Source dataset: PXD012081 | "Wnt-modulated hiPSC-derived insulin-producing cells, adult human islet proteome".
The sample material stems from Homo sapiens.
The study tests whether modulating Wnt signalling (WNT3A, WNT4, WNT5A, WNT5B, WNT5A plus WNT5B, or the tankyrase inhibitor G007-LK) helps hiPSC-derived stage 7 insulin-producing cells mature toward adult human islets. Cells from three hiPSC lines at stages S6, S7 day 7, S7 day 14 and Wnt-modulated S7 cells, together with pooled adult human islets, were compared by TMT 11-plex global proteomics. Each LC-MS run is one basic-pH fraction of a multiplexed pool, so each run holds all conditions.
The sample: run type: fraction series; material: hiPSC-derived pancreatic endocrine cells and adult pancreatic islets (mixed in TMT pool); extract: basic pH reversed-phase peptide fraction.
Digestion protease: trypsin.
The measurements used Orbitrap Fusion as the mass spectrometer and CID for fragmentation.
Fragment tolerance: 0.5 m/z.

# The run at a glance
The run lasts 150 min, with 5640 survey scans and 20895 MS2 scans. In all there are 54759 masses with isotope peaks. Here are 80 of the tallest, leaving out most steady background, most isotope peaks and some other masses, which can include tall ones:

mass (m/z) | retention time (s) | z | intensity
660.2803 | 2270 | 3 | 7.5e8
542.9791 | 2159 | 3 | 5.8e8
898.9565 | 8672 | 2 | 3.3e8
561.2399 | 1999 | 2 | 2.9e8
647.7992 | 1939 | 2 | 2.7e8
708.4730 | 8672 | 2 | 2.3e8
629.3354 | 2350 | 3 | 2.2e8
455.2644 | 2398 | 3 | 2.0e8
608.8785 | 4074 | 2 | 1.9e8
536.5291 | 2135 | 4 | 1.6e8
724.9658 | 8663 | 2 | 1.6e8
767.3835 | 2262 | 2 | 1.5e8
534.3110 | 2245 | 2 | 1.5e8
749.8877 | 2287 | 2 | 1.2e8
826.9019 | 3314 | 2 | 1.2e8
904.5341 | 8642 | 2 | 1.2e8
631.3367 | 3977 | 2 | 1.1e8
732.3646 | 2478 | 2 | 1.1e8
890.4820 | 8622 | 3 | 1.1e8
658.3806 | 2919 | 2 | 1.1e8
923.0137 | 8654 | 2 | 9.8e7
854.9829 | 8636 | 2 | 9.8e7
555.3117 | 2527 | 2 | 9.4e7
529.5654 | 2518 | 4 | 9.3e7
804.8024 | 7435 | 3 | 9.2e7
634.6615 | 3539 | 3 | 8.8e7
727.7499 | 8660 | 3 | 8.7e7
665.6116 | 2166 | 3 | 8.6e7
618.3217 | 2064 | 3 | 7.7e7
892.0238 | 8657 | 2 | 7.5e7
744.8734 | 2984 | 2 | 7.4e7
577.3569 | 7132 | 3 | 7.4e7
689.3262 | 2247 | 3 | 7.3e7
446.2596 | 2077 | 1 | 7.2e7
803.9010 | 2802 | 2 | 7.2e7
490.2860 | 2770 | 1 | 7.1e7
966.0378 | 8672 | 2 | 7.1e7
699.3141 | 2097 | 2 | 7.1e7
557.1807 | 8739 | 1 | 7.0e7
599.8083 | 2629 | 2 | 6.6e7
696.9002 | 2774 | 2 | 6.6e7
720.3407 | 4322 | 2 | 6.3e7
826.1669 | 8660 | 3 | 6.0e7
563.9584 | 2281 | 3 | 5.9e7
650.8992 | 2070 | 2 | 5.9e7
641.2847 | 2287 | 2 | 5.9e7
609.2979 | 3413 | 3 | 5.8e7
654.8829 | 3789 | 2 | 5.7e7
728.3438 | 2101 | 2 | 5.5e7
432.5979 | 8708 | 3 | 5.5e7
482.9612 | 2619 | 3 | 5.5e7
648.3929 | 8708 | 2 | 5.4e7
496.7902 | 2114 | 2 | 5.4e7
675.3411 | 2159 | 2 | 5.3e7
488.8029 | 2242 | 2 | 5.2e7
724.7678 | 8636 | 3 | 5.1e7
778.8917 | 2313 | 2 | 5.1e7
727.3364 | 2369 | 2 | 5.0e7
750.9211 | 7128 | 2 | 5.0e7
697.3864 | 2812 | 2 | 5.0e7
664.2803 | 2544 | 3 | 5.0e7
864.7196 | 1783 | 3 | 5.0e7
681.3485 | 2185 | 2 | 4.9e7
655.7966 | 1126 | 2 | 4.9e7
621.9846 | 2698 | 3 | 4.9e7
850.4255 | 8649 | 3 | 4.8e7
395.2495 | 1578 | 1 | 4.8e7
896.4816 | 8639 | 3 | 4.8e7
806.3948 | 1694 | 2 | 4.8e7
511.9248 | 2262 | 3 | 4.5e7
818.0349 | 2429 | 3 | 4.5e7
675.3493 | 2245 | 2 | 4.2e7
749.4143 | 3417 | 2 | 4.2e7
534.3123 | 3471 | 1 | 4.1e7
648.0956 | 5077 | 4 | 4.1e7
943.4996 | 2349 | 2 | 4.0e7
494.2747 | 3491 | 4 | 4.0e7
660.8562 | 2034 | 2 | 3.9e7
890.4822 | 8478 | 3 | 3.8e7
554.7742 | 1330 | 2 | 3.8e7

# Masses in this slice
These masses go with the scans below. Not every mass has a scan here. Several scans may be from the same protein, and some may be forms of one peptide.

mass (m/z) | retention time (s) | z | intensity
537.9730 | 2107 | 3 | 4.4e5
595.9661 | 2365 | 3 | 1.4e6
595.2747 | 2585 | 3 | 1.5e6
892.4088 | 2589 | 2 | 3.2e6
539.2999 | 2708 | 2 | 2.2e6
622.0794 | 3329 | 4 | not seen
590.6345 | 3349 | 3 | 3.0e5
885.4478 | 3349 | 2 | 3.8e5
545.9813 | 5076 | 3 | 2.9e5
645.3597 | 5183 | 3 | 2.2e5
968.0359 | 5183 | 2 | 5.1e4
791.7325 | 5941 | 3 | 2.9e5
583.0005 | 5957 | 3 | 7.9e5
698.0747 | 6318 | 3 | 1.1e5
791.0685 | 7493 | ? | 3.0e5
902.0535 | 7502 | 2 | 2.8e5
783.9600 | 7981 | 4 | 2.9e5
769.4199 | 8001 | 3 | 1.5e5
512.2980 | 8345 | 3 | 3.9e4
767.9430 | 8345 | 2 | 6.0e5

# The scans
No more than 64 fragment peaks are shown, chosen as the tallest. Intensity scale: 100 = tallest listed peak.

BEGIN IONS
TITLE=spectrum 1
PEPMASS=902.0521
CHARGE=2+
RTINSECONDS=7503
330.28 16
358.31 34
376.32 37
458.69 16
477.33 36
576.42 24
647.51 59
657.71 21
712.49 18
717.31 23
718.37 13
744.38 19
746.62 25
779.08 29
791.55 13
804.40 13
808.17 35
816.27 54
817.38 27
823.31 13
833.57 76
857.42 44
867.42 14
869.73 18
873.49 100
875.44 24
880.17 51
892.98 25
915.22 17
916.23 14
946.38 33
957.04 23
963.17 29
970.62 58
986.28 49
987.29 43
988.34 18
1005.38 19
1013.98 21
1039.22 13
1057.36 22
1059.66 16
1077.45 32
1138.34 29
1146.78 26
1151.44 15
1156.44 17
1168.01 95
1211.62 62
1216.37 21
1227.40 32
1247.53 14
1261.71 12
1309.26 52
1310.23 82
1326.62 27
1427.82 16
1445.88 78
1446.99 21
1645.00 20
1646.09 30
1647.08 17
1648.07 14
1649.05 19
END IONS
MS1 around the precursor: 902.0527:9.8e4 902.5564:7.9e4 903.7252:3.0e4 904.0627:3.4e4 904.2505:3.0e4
Labelled peaks:
| m/z | ion |
|---|---|
| 1445.88 | y12 |
| 833.57 | y6 |
| 647.51 | y4 |
| 970.62 | b8 |
| 857.42 | b7 |
| 376.32 | y1 |
| 477.33 | y2 |
| 358.31 | b2 or y1-H2O |
| 1146.78 | y9 |
| 746.62 | y5 |
| 892.98 | prec-H2O^2+ |
| 576.42 | y3 |
| 1446.99 | y12 isotope |
| 744.38 | b6 |
| 330.28 | a2 |
| 1059.66 | y8 |
| 1427.82 | b13 |
Best hit: [TMT6plex]-GAPTTSLISVAVTK[TMT6plex], near certain
Source protein: Alpha-aminoadipic semialdehyde dehydrogenase (ALDH7A1, P49419)

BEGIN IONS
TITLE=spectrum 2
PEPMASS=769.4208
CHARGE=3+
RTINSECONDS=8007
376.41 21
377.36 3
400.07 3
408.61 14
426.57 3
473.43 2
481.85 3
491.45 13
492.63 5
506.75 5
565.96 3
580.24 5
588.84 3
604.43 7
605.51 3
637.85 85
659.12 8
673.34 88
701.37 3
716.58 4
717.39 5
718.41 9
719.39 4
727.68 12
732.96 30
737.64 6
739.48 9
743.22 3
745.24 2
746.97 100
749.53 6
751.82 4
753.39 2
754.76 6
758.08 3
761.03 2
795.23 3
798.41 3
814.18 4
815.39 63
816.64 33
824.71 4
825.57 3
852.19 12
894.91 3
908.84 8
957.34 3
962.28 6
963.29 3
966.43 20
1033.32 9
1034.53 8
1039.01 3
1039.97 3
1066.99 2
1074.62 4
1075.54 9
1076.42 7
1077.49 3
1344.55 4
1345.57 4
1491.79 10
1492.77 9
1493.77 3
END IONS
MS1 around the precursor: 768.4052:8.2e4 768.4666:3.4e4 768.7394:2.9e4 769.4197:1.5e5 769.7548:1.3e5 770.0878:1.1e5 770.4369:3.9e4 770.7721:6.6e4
Labelled peaks:
| m/z | ion |
|---|---|
| 673.34 | b7^2+ |
| 815.39 | y5 |
| 376.41 | y1 |
| 966.43 | b12^2+ |
| 408.61 | y5^2+ |
| 491.45 | y2 |
| 852.19 | b10^2+ |
| 1491.79 | b8 |
| 1492.77 | b8 isotope |
| 1033.32 | y7 |
| 718.41 | y4 |
| 908.84 | b11^2+ |
| 604.43 | y3 |
| 492.63 | y2 isotope |
| 719.39 | y4 isotope |
| 377.36 | y1 isotope |
| 481.85 | y6^2+ |
| 798.41 | y5-NH3 |
| 701.37 | y4-NH3 |
| 605.51 | y3 isotope |
Best hit: [TMT6plex]-K[TMT6plex]TYC[Carbamidomethyl]FDAFPNIDK[TMT6plex], near certain
Source protein: Alpha/beta hydrolase domain-containing protein 17B (ABHD17B, Q5VST6)

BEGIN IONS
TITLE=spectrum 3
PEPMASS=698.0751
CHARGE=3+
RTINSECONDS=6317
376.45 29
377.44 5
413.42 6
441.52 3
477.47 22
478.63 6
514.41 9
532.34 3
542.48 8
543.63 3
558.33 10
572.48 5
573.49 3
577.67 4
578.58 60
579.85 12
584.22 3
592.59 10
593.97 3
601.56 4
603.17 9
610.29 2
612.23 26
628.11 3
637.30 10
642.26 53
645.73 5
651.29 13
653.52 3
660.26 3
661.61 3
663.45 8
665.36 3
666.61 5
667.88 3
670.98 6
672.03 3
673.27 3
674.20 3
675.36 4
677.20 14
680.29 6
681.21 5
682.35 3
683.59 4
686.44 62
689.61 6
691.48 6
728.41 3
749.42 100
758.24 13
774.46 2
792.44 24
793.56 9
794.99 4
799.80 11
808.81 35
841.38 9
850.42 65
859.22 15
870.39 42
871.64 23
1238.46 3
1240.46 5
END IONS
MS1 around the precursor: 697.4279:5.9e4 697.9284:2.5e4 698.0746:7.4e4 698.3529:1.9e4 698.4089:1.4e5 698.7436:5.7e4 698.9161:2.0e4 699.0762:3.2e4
Labelled peaks:
| m/z | ion |
|---|---|
| 850.42 | b14-H2O^2+ |
| 578.58 | y3 |
| 642.26 | b10-H2O^2+ |
| 870.39 | b6 |
| 808.81 | b13^2+ |
| 376.45 | y1 |
| 612.23 | y9^2+ |
| 792.44 | y5 |
| 477.47 | y2 |
| 859.22 | b14^2+ or y14-H2O^2+ |
| 758.24 | b12^2+ |
| 651.29 | b10^2+ |
| 799.80 | b13-H2O^2+ |
| 592.59 | b9-H2O^2+ |
| 793.56 | y5 isotope |
| 603.17 | y9-H2O^2+ |
| 478.63 | y2 isotope |
| 691.48 | y4 |
| 572.48 | b3 |
| 377.44 | y1 isotope |
| 601.56 | b9^2+ |
Best hit: [TMT6plex]-QTIIGQPM[Oxidation]SVTITTK[TMT6plex], near certain
Source protein: Tripartite motif-containing protein 2 (TRIM2, Q9C040)

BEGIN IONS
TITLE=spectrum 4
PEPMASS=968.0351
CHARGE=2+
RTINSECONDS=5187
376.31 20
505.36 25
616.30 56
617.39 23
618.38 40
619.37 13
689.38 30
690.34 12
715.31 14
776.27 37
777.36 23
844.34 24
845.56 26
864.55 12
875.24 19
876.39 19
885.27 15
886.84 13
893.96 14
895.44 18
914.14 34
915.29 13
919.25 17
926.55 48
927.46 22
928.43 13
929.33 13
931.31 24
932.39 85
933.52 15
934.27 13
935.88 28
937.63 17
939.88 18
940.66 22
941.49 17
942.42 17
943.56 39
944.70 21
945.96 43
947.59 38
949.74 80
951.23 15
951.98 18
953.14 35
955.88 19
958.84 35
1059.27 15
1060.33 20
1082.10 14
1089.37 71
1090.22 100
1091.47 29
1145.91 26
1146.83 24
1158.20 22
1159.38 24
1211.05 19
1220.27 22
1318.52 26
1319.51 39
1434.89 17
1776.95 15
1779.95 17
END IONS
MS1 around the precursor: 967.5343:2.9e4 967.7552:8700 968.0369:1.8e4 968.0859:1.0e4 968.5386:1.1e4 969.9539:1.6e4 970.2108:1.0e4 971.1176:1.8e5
Labelled peaks:
| m/z | ion |
|---|---|
| 1090.22 | y8 |
| 616.30 | b4 |
| 618.38 | y3 |
| 776.27 | y5 |
| 958.84 | prec-H2O^2+ |
| 689.38 | y4 |
| 1318.52 | y10 |
| 931.31 | b7 |
| 844.34 | b6 |
| 617.39 | b4 isotope |
| 777.36 | y5 isotope |
| 376.31 | y1 |
| 875.24 | y6 |
| 1059.27 | b8 |
| 715.31 | b5 |
| 619.37 | y3 isotope |
| 690.34 | y4 isotope |
Best hit: [TMT6plex]-SLADVESQVSAQNK[TMT6plex] selected as M+1, near certain
Source protein: Golgin subfamily B member 1 (GOLGB1, Q14789)

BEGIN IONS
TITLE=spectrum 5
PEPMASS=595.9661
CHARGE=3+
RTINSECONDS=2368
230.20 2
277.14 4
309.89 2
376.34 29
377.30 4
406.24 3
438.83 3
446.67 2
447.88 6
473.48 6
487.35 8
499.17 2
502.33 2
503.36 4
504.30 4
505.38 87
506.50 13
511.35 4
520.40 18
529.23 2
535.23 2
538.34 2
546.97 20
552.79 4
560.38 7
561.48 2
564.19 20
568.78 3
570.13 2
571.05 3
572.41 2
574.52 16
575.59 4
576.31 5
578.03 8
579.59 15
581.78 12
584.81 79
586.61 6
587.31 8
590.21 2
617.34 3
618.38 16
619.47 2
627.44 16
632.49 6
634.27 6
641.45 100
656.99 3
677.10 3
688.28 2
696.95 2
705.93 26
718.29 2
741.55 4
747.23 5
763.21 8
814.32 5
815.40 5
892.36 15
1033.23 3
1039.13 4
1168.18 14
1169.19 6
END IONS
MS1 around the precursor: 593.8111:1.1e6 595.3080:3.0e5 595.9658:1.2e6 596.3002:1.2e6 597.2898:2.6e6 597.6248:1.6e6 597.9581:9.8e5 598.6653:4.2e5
Labelled peaks:
| m/z | ion |
|---|---|
| 641.45 | y8^2+ or b9^2+ |
| 505.38 | y2 |
| 584.81 | b8^2+ |
| 376.34 | y1 |
| 705.93 | b10^2+ |
| 520.40 | b7^2+ |
| 618.38 | y3 |
| 892.36 | b6 |
| 506.50 | y2 isotope |
| 763.21 | b5 |
| 447.88 | y5^2+ |
| 634.27 | b4 |
| 377.30 | y1 isotope |
| 619.47 | y3 isotope |
Best hit: [TMT6plex]-SSTEEEM[Oxidation]EIEK[TMT6plex], near certain
Source protein: Golgin subfamily B member 1 (GOLGB1, Q14789)

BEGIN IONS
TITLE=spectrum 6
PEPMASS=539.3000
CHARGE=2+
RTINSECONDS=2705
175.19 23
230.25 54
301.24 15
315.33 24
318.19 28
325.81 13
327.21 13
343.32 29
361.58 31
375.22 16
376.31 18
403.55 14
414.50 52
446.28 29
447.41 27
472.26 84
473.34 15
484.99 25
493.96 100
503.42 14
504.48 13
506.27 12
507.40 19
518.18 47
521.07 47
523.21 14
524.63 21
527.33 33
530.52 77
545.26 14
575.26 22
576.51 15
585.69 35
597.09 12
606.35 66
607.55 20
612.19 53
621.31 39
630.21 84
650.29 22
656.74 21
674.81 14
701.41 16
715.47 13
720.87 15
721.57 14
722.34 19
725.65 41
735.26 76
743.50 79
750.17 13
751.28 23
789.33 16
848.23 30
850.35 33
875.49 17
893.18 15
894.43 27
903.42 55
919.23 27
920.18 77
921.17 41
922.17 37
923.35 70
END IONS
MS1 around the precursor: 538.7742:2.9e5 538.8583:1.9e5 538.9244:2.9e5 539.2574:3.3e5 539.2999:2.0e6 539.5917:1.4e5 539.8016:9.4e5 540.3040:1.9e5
Labelled peaks:
| m/z | ion |
|---|---|
| 472.26 | b2 |
| 630.21 | b4 |
| 743.50 | b5 |
| 530.52 | prec-H2O^2+ |
| 735.26 | y6 |
| 606.35 | y5 |
| 903.42 | b6 |
| 343.32 | b1 |
| 315.33 | a1 |
| 175.19 | y1 |
| 607.55 | y5 isotope |
| 473.34 | b2 isotope |
Best hit: [TMT6plex]-IEASLC[Carbamidomethyl]R, toss-up
Source protein: Guanine nucleotide-binding protein G(I)/G(S)/G(O) subunit gamma-3 (GNG3, P63215), if the peptide is right

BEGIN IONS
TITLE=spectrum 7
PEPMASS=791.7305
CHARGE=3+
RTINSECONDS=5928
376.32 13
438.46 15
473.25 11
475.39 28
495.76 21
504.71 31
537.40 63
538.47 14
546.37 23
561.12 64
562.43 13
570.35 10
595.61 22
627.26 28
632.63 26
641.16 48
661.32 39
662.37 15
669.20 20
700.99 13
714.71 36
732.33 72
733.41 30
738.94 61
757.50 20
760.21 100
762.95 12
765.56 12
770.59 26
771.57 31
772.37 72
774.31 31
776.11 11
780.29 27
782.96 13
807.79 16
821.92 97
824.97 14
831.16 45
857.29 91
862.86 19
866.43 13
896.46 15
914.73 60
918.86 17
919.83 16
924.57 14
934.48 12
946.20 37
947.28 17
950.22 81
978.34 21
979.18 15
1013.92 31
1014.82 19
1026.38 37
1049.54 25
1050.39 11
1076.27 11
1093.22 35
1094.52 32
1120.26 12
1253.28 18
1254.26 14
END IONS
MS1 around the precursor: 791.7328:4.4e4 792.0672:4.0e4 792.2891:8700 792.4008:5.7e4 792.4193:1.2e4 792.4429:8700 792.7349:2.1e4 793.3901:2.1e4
Labelled peaks:
| m/z | ion |
|---|---|
| 857.29 | b14^2+ |
| 950.22 | b16^2+ |
| 732.33 | y8 |
| 772.37 | b12^2+ |
| 561.12 | b9^2+ |
| 537.40 | b3 |
| 914.73 | b15^2+ |
| 641.16 | b10^2+ |
| 831.16 | y9 |
| 661.32 | y7 |
| 946.20 | y10 |
| 714.71 | b11^2+ |
| 1013.92 | b18^2+ |
| 733.41 | y8 isotope |
| 627.26 | y12^2+ |
| 475.39 | y5 |
| 1049.54 | b19^2+ |
| 546.37 | y6 |
| 978.34 | b17^2+ |
| 947.28 | y10 isotope |
| 918.86 | y18^2+ |
| 662.37 | y7 isotope |
| 538.47 | b3 isotope |
| 762.95 | b12-H2O^2+ |
Best hit: [TMT6plex]-HAVPSATNLC[Carbamidomethyl]FDVADAGAATR, near certain
Source protein: 4-hydroxyphenylpyruvate dioxygenase-like protein (HPDL, Q96IR7)

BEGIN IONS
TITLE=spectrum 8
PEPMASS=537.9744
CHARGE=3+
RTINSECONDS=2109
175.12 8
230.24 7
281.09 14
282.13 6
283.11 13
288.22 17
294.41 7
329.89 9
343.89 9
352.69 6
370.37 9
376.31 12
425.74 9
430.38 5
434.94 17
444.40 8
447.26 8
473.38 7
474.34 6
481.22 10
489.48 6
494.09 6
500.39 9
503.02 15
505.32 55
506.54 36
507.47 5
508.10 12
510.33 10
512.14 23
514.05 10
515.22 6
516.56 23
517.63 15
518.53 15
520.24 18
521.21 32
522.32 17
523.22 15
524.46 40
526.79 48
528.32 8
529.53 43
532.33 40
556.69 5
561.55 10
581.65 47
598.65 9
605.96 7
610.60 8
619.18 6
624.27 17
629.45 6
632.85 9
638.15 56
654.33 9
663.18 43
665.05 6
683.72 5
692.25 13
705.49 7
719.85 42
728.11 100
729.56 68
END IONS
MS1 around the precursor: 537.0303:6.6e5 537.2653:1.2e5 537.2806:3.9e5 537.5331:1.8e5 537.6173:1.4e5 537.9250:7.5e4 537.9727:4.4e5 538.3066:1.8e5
Labelled peaks:
| m/z | ion |
|---|---|
| 638.15 | b7^2+ |
| 581.65 | b6^2+ |
| 719.85 | b8^2+ |
| 532.33 | prec-H2O^3+ |
| 524.46 | b5^2+ |
| 283.11 | y4^2+ |
| 343.89 | b2^2+ |
| 175.12 | y1 |
| 444.40 | b4^2+ |
| 294.41 | b1^2+ |
Best hit: [TMT6plex]-K[TMT6plex]VSNC[Carbamidomethyl]NLYR, very likely
Source protein: Endoribonuclease Dicer (DICER1, Q9UPY3)

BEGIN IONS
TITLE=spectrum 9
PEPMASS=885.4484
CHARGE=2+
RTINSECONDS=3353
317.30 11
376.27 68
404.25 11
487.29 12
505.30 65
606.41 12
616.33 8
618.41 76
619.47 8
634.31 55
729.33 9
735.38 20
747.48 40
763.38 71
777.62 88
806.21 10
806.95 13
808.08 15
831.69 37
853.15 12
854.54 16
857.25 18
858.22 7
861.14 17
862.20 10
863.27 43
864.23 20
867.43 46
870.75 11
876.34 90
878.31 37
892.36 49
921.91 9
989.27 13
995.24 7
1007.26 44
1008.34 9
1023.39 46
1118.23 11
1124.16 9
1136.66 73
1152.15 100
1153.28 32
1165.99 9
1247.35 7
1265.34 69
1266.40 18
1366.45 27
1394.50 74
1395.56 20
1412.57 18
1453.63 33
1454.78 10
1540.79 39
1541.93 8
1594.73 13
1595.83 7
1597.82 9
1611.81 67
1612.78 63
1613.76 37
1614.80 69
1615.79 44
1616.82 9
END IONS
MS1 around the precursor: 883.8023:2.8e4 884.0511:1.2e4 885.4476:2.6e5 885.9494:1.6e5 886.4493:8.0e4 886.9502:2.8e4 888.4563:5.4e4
Relative to scan 5, this peptide measures about 15.99 Da lighter. Recurring here: that scan's b4, b5, b6 and y3.
Labelled peaks:
| m/z | ion |
|---|---|
| 876.34 | prec-H2O^2+ |
| 618.41 | y3 |
| 1394.50 | b10 |
| 1136.66 | y7 |
| 763.38 | b5 |
| 1265.34 | y8 or b9 |
| 376.27 | y1 or a2 |
| 505.30 | y2 or b3 |
| 634.31 | b4 |
| 892.36 | b6 |
| 1023.39 | b7 |
| 1007.26 | y6 |
| 747.48 | y4 |
| 878.31 | y5 |
| 1453.63 | y10 |
| 1366.45 | y9 |
| 1395.56 | b10 isotope |
| 735.38 | a5 |
| 606.41 | a4 |
| 487.29 | b3-H2O or y2-H2O |
| 404.25 | b2 |
| 317.30 | b1 |
| 1454.78 | y10 isotope |
| 729.33 | y4-H2O |
| 1008.34 | y6 isotope |
| 619.47 | y3 isotope |
| 616.33 | b4-H2O |
| 995.24 | a7 |
Best hit: [TMT6plex]-SSTEEEMEIEK[TMT6plex], near certain
Source protein: Golgin subfamily B member 1 (GOLGB1, Q14789)

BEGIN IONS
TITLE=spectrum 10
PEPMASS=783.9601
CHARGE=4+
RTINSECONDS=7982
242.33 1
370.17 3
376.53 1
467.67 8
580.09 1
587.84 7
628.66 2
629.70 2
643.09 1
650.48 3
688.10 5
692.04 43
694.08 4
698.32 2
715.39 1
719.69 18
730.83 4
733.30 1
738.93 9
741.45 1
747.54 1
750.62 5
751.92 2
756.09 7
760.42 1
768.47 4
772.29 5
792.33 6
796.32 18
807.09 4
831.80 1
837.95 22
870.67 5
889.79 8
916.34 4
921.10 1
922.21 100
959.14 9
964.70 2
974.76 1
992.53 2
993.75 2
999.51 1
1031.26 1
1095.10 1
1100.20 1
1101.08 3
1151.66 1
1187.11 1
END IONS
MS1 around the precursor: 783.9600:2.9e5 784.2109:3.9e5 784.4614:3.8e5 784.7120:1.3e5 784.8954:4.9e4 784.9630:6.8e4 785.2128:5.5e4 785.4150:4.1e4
Labelled peaks:
| m/z | ion |
|---|---|
| 922.21 | y19^3+ |
| 837.95 | y16^3+ |
| 796.32 | y10^2+ |
| 467.67 | y4^2+ |
| 889.79 | y18^3+ |
| 688.10 | y12^3+ |
| 772.29 | b13^2+ |
| 768.47 | y14^3+ |
| 1101.08 | b19^2+ |
| 370.17 | b4 |
Best hit: [Acetyl]-AGAQPGVHALQLK[TMT6plex]PVC[Carbamidomethyl]VSDSLK[TMT6plex]K[TMT6plex], near certain
Source protein: 1-phosphatidylinositol 4,5-bisphosphate phosphodiesterase beta-1 (PLCB1, Q9NQ66)

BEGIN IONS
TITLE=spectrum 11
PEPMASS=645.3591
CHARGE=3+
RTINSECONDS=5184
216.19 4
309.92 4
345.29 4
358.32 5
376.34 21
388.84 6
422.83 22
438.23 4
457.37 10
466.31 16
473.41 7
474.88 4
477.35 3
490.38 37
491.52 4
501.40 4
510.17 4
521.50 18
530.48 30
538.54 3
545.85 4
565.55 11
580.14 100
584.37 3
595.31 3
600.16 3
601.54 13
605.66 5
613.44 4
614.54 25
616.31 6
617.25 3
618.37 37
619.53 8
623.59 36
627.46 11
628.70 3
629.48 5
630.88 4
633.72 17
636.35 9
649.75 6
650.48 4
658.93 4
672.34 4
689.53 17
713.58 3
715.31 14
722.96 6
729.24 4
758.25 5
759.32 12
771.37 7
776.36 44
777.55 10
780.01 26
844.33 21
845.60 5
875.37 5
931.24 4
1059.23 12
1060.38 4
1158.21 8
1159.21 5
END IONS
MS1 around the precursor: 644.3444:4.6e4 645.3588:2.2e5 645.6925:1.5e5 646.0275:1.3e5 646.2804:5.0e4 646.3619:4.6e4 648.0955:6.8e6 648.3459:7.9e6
Labelled peaks:
| m/z | ion |
|---|---|
| 580.14 | b9^2+ |
| 776.36 | y5 |
| 618.37 | y3 |
| 490.38 | y2 |
| 623.59 | b10^2+ |
| 530.48 | b8^2+ |
| 780.01 | b13^2+ |
| 614.54 | b10-H2O^2+ |
| 422.83 | b6^2+ |
| 844.33 | b6 |
| 376.34 | y1 |
| 521.50 | b8-H2O^2+ |
| 689.53 | y4 |
| 466.31 | b7^2+ |
| 715.31 | b5 |
| 759.32 | y5-NH3 |
| 1059.23 | b8 |
| 777.55 | y5 isotope |
| 457.37 | b7-H2O^2+ |
| 619.53 | y3 isotope |
| 722.96 | b12^2+ |
| 616.31 | b4 |
| 875.37 | y6 |
| 1060.38 | b8 isotope |
| 545.85 | y8^2+ |
| 491.52 | y2 isotope |
| 438.23 | y6^2+ |
| 672.34 | y4-NH3 |
| 501.40 | b3 |
| 658.93 | b11^2+ |
| 617.25 | b4 isotope |
Best hit: [TMT6plex]-SLADVESQVSAQNK[TMT6plex], near certain
Source protein: Golgin subfamily B member 1 (GOLGB1, Q14789)

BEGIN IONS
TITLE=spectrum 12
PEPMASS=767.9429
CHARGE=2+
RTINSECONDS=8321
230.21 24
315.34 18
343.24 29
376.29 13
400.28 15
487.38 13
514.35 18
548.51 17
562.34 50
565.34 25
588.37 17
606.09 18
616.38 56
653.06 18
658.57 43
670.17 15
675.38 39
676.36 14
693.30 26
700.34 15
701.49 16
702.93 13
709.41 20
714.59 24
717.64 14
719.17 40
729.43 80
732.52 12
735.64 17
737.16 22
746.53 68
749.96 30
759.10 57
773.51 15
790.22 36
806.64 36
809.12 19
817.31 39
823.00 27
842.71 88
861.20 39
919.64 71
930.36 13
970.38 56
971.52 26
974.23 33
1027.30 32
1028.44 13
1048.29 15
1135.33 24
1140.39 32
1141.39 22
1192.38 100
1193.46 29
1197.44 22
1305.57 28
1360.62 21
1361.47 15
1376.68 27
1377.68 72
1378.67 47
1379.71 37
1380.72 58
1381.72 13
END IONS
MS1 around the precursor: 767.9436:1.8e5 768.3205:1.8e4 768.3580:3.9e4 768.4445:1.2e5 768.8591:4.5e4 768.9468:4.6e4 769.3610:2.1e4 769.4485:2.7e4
Labelled peaks:
| m/z | ion |
|---|---|
| 1192.38 | y11 |
| 842.71 | b6 |
| 729.43 | b5 |
| 919.64 | y8 |
| 759.10 | prec-H2O^2+ |
| 616.38 | b4 |
| 970.38 | b7 |
| 806.64 | y7 |
| 343.24 | b1 |
| 1193.46 | y11 isotope |
| 693.30 | y6 |
| 971.52 | b7 isotope |
| 565.34 | y5 |
| 1360.62 | b11 |
| 315.34 | a1 |
| 588.37 | a4 |
| 701.49 | a5 |
| 400.28 | b2 |
| 1361.47 | b11 isotope |
| 487.38 | b3 |
Best hit: [TMT6plex]-LGSELIQGLGYR, near certain
Source protein: Cell surface hyaluronidase CEMIP2 (CEMIP2, Q9UHN6)

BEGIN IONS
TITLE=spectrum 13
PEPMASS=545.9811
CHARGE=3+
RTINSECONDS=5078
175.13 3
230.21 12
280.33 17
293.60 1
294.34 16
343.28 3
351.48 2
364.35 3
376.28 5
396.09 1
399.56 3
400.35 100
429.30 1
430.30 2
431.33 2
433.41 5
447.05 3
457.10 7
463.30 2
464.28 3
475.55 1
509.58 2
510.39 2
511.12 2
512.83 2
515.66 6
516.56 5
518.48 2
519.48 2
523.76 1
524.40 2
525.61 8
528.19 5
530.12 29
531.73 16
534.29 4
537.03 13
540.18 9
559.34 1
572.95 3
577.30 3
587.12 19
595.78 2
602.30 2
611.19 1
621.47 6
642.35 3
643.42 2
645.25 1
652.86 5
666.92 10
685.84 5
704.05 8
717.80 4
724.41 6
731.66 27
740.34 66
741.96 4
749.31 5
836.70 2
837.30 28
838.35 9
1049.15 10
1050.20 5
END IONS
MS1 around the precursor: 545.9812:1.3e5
Labelled peaks:
| m/z | ion |
|---|---|
| 400.35 | b3^2+ |
| 530.12 | b5^2+ |
| 837.30 | y6 |
| 731.66 | b8^2+ |
| 587.12 | b1 or b6^2+ |
| 280.33 | y4-H2O^2+ or y4-NH3^2+ |
| 294.34 | b1^2+ |
| 666.92 | b7^2+ |
| 1049.15 | y8 |
| 838.35 | y6 isotope |
| 540.18 | prec-H2O^3+ |
| 525.61 | y8^2+ |
| 1050.20 | y8 isotope |
| 175.13 | y1 |
| 447.05 | y3-NH3 |
Best hit: [TMT6plex]-K[TMT6plex]PDLFLC[Carbamidomethyl]ER, near certain
Source protein: Importin-13 (IPO13, O94829)

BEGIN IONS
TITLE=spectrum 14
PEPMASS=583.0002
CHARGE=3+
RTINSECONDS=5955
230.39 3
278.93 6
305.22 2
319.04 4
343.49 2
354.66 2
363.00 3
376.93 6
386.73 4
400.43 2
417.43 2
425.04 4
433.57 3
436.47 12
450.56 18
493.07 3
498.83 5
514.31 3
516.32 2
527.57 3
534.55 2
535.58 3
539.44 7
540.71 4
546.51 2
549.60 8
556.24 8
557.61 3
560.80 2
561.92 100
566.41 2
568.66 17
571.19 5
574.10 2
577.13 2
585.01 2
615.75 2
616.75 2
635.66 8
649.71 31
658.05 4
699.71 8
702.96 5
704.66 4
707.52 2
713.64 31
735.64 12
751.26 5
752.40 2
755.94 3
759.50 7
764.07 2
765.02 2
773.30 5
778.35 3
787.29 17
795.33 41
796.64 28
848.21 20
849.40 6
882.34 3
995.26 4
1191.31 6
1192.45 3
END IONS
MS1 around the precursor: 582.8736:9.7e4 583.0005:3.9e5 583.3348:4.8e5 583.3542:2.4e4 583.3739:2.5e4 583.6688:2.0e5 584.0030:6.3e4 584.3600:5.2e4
Labelled peaks:
| m/z | ion |
|---|---|
| 649.71 | b10^2+ |
| 713.64 | b11^2+ |
| 848.21 | y7 |
| 450.56 | b6^2+ |
| 787.29 | b12^2+ |
| 549.60 | b8^2+ |
| 556.24 | b3 |
| 849.40 | y7 isotope |
| 702.96 | y12^2+ |
| 751.26 | y6 |
| 995.26 | y8 |
Best hit: [TMT6plex]-LGRPVFPTAEQFR, near certain
Source protein: Alpha-L-iduronidase (IDUA, P35475)

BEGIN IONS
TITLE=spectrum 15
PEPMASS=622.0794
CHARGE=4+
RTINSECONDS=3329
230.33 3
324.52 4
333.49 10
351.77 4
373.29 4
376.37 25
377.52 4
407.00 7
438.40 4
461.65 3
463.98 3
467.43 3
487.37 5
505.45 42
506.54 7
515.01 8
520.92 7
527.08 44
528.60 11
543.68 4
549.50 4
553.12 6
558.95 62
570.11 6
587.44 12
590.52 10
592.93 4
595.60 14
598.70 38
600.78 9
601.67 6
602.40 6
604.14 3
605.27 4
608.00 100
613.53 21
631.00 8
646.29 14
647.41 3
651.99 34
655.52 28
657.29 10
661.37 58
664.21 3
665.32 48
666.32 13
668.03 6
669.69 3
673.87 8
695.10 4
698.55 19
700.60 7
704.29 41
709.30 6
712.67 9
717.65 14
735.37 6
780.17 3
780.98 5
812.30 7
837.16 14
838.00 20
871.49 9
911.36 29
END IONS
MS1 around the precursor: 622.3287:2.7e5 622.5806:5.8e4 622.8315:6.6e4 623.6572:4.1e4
Labelled peaks:
| m/z | ion |
|---|---|
| 608.00 | b12^3+ |
| 558.95 | b11^3+ |
| 661.37 | b13^3+ |
| 665.32 | y3 |
| 527.08 | b6^2+ |
| 505.45 | y2 |
| 704.29 | b14^3+ |
| 911.36 | b12^2+ |
| 376.37 | y1 |
| 717.65 | y9^2+ |
| 666.32 | y3 isotope |
| 587.44 | y7^2+ |
| 333.49 | y3^2+ |
| 657.29 | b8^2+ |
| 700.60 | b9^2+ |
| 506.54 | y2 isotope |
| 487.37 | y2-H2O |
| 377.52 | y1 isotope |
| 549.50 | b3-H2O |
Best hit: [TMT6plex]-IHSGAK[TMT6plex]PYSC[Carbamidomethyl]NFC[Carbamidomethyl]EK[TMT6plex], near certain
Source protein: Zinc finger protein 384 (ZNF384, Q8TF68)

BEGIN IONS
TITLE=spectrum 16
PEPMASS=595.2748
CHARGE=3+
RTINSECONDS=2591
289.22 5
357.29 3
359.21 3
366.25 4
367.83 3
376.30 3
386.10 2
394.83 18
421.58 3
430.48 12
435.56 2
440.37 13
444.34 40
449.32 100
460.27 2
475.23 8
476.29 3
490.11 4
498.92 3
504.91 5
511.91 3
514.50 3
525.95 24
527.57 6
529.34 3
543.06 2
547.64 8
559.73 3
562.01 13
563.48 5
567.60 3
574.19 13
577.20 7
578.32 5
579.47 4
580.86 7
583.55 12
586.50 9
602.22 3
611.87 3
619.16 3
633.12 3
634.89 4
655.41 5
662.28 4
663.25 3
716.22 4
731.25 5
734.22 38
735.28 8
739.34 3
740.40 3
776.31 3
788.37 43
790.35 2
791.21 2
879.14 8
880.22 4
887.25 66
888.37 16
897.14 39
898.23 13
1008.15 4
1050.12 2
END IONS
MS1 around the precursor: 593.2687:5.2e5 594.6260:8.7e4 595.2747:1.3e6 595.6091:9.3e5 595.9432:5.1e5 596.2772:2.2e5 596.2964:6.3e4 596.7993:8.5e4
Labelled peaks:
| m/z | ion |
|---|---|
| 449.32 | y8^2+ |
| 887.25 | b6 |
| 788.37 | b5 |
| 444.34 | b6^2+ |
| 897.14 | y8 |
| 734.22 | y7 |
| 525.95 | b7^2+ |
| 394.83 | b5^2+ |
| 888.37 | b6 isotope |
| 562.01 | y5 |
| 440.37 | y8-H2O^2+ |
| 898.23 | y8 isotope |
| 574.19 | a3 or b8-H2O^2+ |
| 583.55 | b8^2+ |
| 475.23 | y4 |
| 735.28 | y7 isotope |
| 731.25 | b4 |
| 476.29 | y4 isotope |
| 619.16 | y6 |
Best hit: [TMT6plex]-EENEGVYN[Deamidated]GSWGGR, very likely
Source protein: Alpha-aminoadipic semialdehyde dehydrogenase (ALDH7A1, P49419)

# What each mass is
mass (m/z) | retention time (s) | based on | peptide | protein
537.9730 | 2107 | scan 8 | [TMT6plex]-K[TMT6plex]VSNC[Carbamidomethyl]NLYR | DICER1
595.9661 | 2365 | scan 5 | [TMT6plex]-SSTEEEM[Oxidation]EIEK[TMT6plex] | GOLGB1
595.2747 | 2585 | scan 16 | [TMT6plex]-EENEGVYN[Deamidated]GSWGGR | ALDH7A1
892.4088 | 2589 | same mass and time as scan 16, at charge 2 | [TMT6plex]-EENEGVYN[Deamidated]GSWGGR | ALDH7A1
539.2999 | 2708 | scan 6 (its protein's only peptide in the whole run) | [TMT6plex]-IEASLC[Carbamidomethyl]R (uncertain) | GNG3, if the peptide is right (rests on one peptide)
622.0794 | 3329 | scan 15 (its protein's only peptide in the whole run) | [TMT6plex]-IHSGAK[TMT6plex]PYSC[Carbamidomethyl]NFC[Carbamidomethyl]EK[TMT6plex] | ZNF384 (rests on one peptide)
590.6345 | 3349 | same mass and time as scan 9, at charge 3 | [TMT6plex]-SSTEEEMEIEK[TMT6plex] | GOLGB1
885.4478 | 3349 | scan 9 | [TMT6plex]-SSTEEEMEIEK[TMT6plex] | GOLGB1
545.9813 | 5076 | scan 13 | [TMT6plex]-K[TMT6plex]PDLFLC[Carbamidomethyl]ER | IPO13
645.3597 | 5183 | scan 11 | [TMT6plex]-SLADVESQVSAQNK[TMT6plex] | GOLGB1
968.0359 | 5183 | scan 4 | [TMT6plex]-SLADVESQVSAQNK[TMT6plex] selected as M+1 | GOLGB1
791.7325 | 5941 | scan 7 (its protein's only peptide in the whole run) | [TMT6plex]-HAVPSATNLC[Carbamidomethyl]FDVADAGAATR | HPDL (rests on one peptide)
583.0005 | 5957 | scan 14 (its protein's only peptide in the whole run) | [TMT6plex]-LGRPVFPTAEQFR | IDUA (rests on one peptide)
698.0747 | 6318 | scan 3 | [TMT6plex]-QTIIGQPM[Oxidation]SVTITTK[TMT6plex] | TRIM2
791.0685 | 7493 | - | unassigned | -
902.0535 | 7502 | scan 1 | [TMT6plex]-GAPTTSLISVAVTK[TMT6plex] | ALDH7A1
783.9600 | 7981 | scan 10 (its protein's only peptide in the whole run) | [Acetyl]-AGAQPGVHALQLK[TMT6plex]PVC[Carbamidomethyl]VSDSLK[TMT6plex]K[TMT6plex] | PLCB1 (rests on one peptide)
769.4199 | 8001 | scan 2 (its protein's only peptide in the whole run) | [TMT6plex]-K[TMT6plex]TYC[Carbamidomethyl]FDAFPNIDK[TMT6plex] | ABHD17B (rests on one peptide)
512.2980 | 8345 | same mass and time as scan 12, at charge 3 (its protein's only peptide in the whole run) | [TMT6plex]-LGSELIQGLGYR | CEMIP2 (rests on one peptide)
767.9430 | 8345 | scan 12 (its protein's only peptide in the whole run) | [TMT6plex]-LGSELIQGLGYR | CEMIP2 (rests on one peptide)

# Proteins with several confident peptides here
- Scans 1 and 16: 2 peptides of Alpha-aminoadipic semialdehyde dehydrogenase (ALDH7A1, P49419). These scans cover residues 49-62 and 219-232 of its 539 residues.
- Scans 4, 5, 9 and 11: 2 peptides of Golgin subfamily B member 1 (GOLGB1, Q14789). These scans cover residues 138-148 and 1519-1532 of its 3259 residues.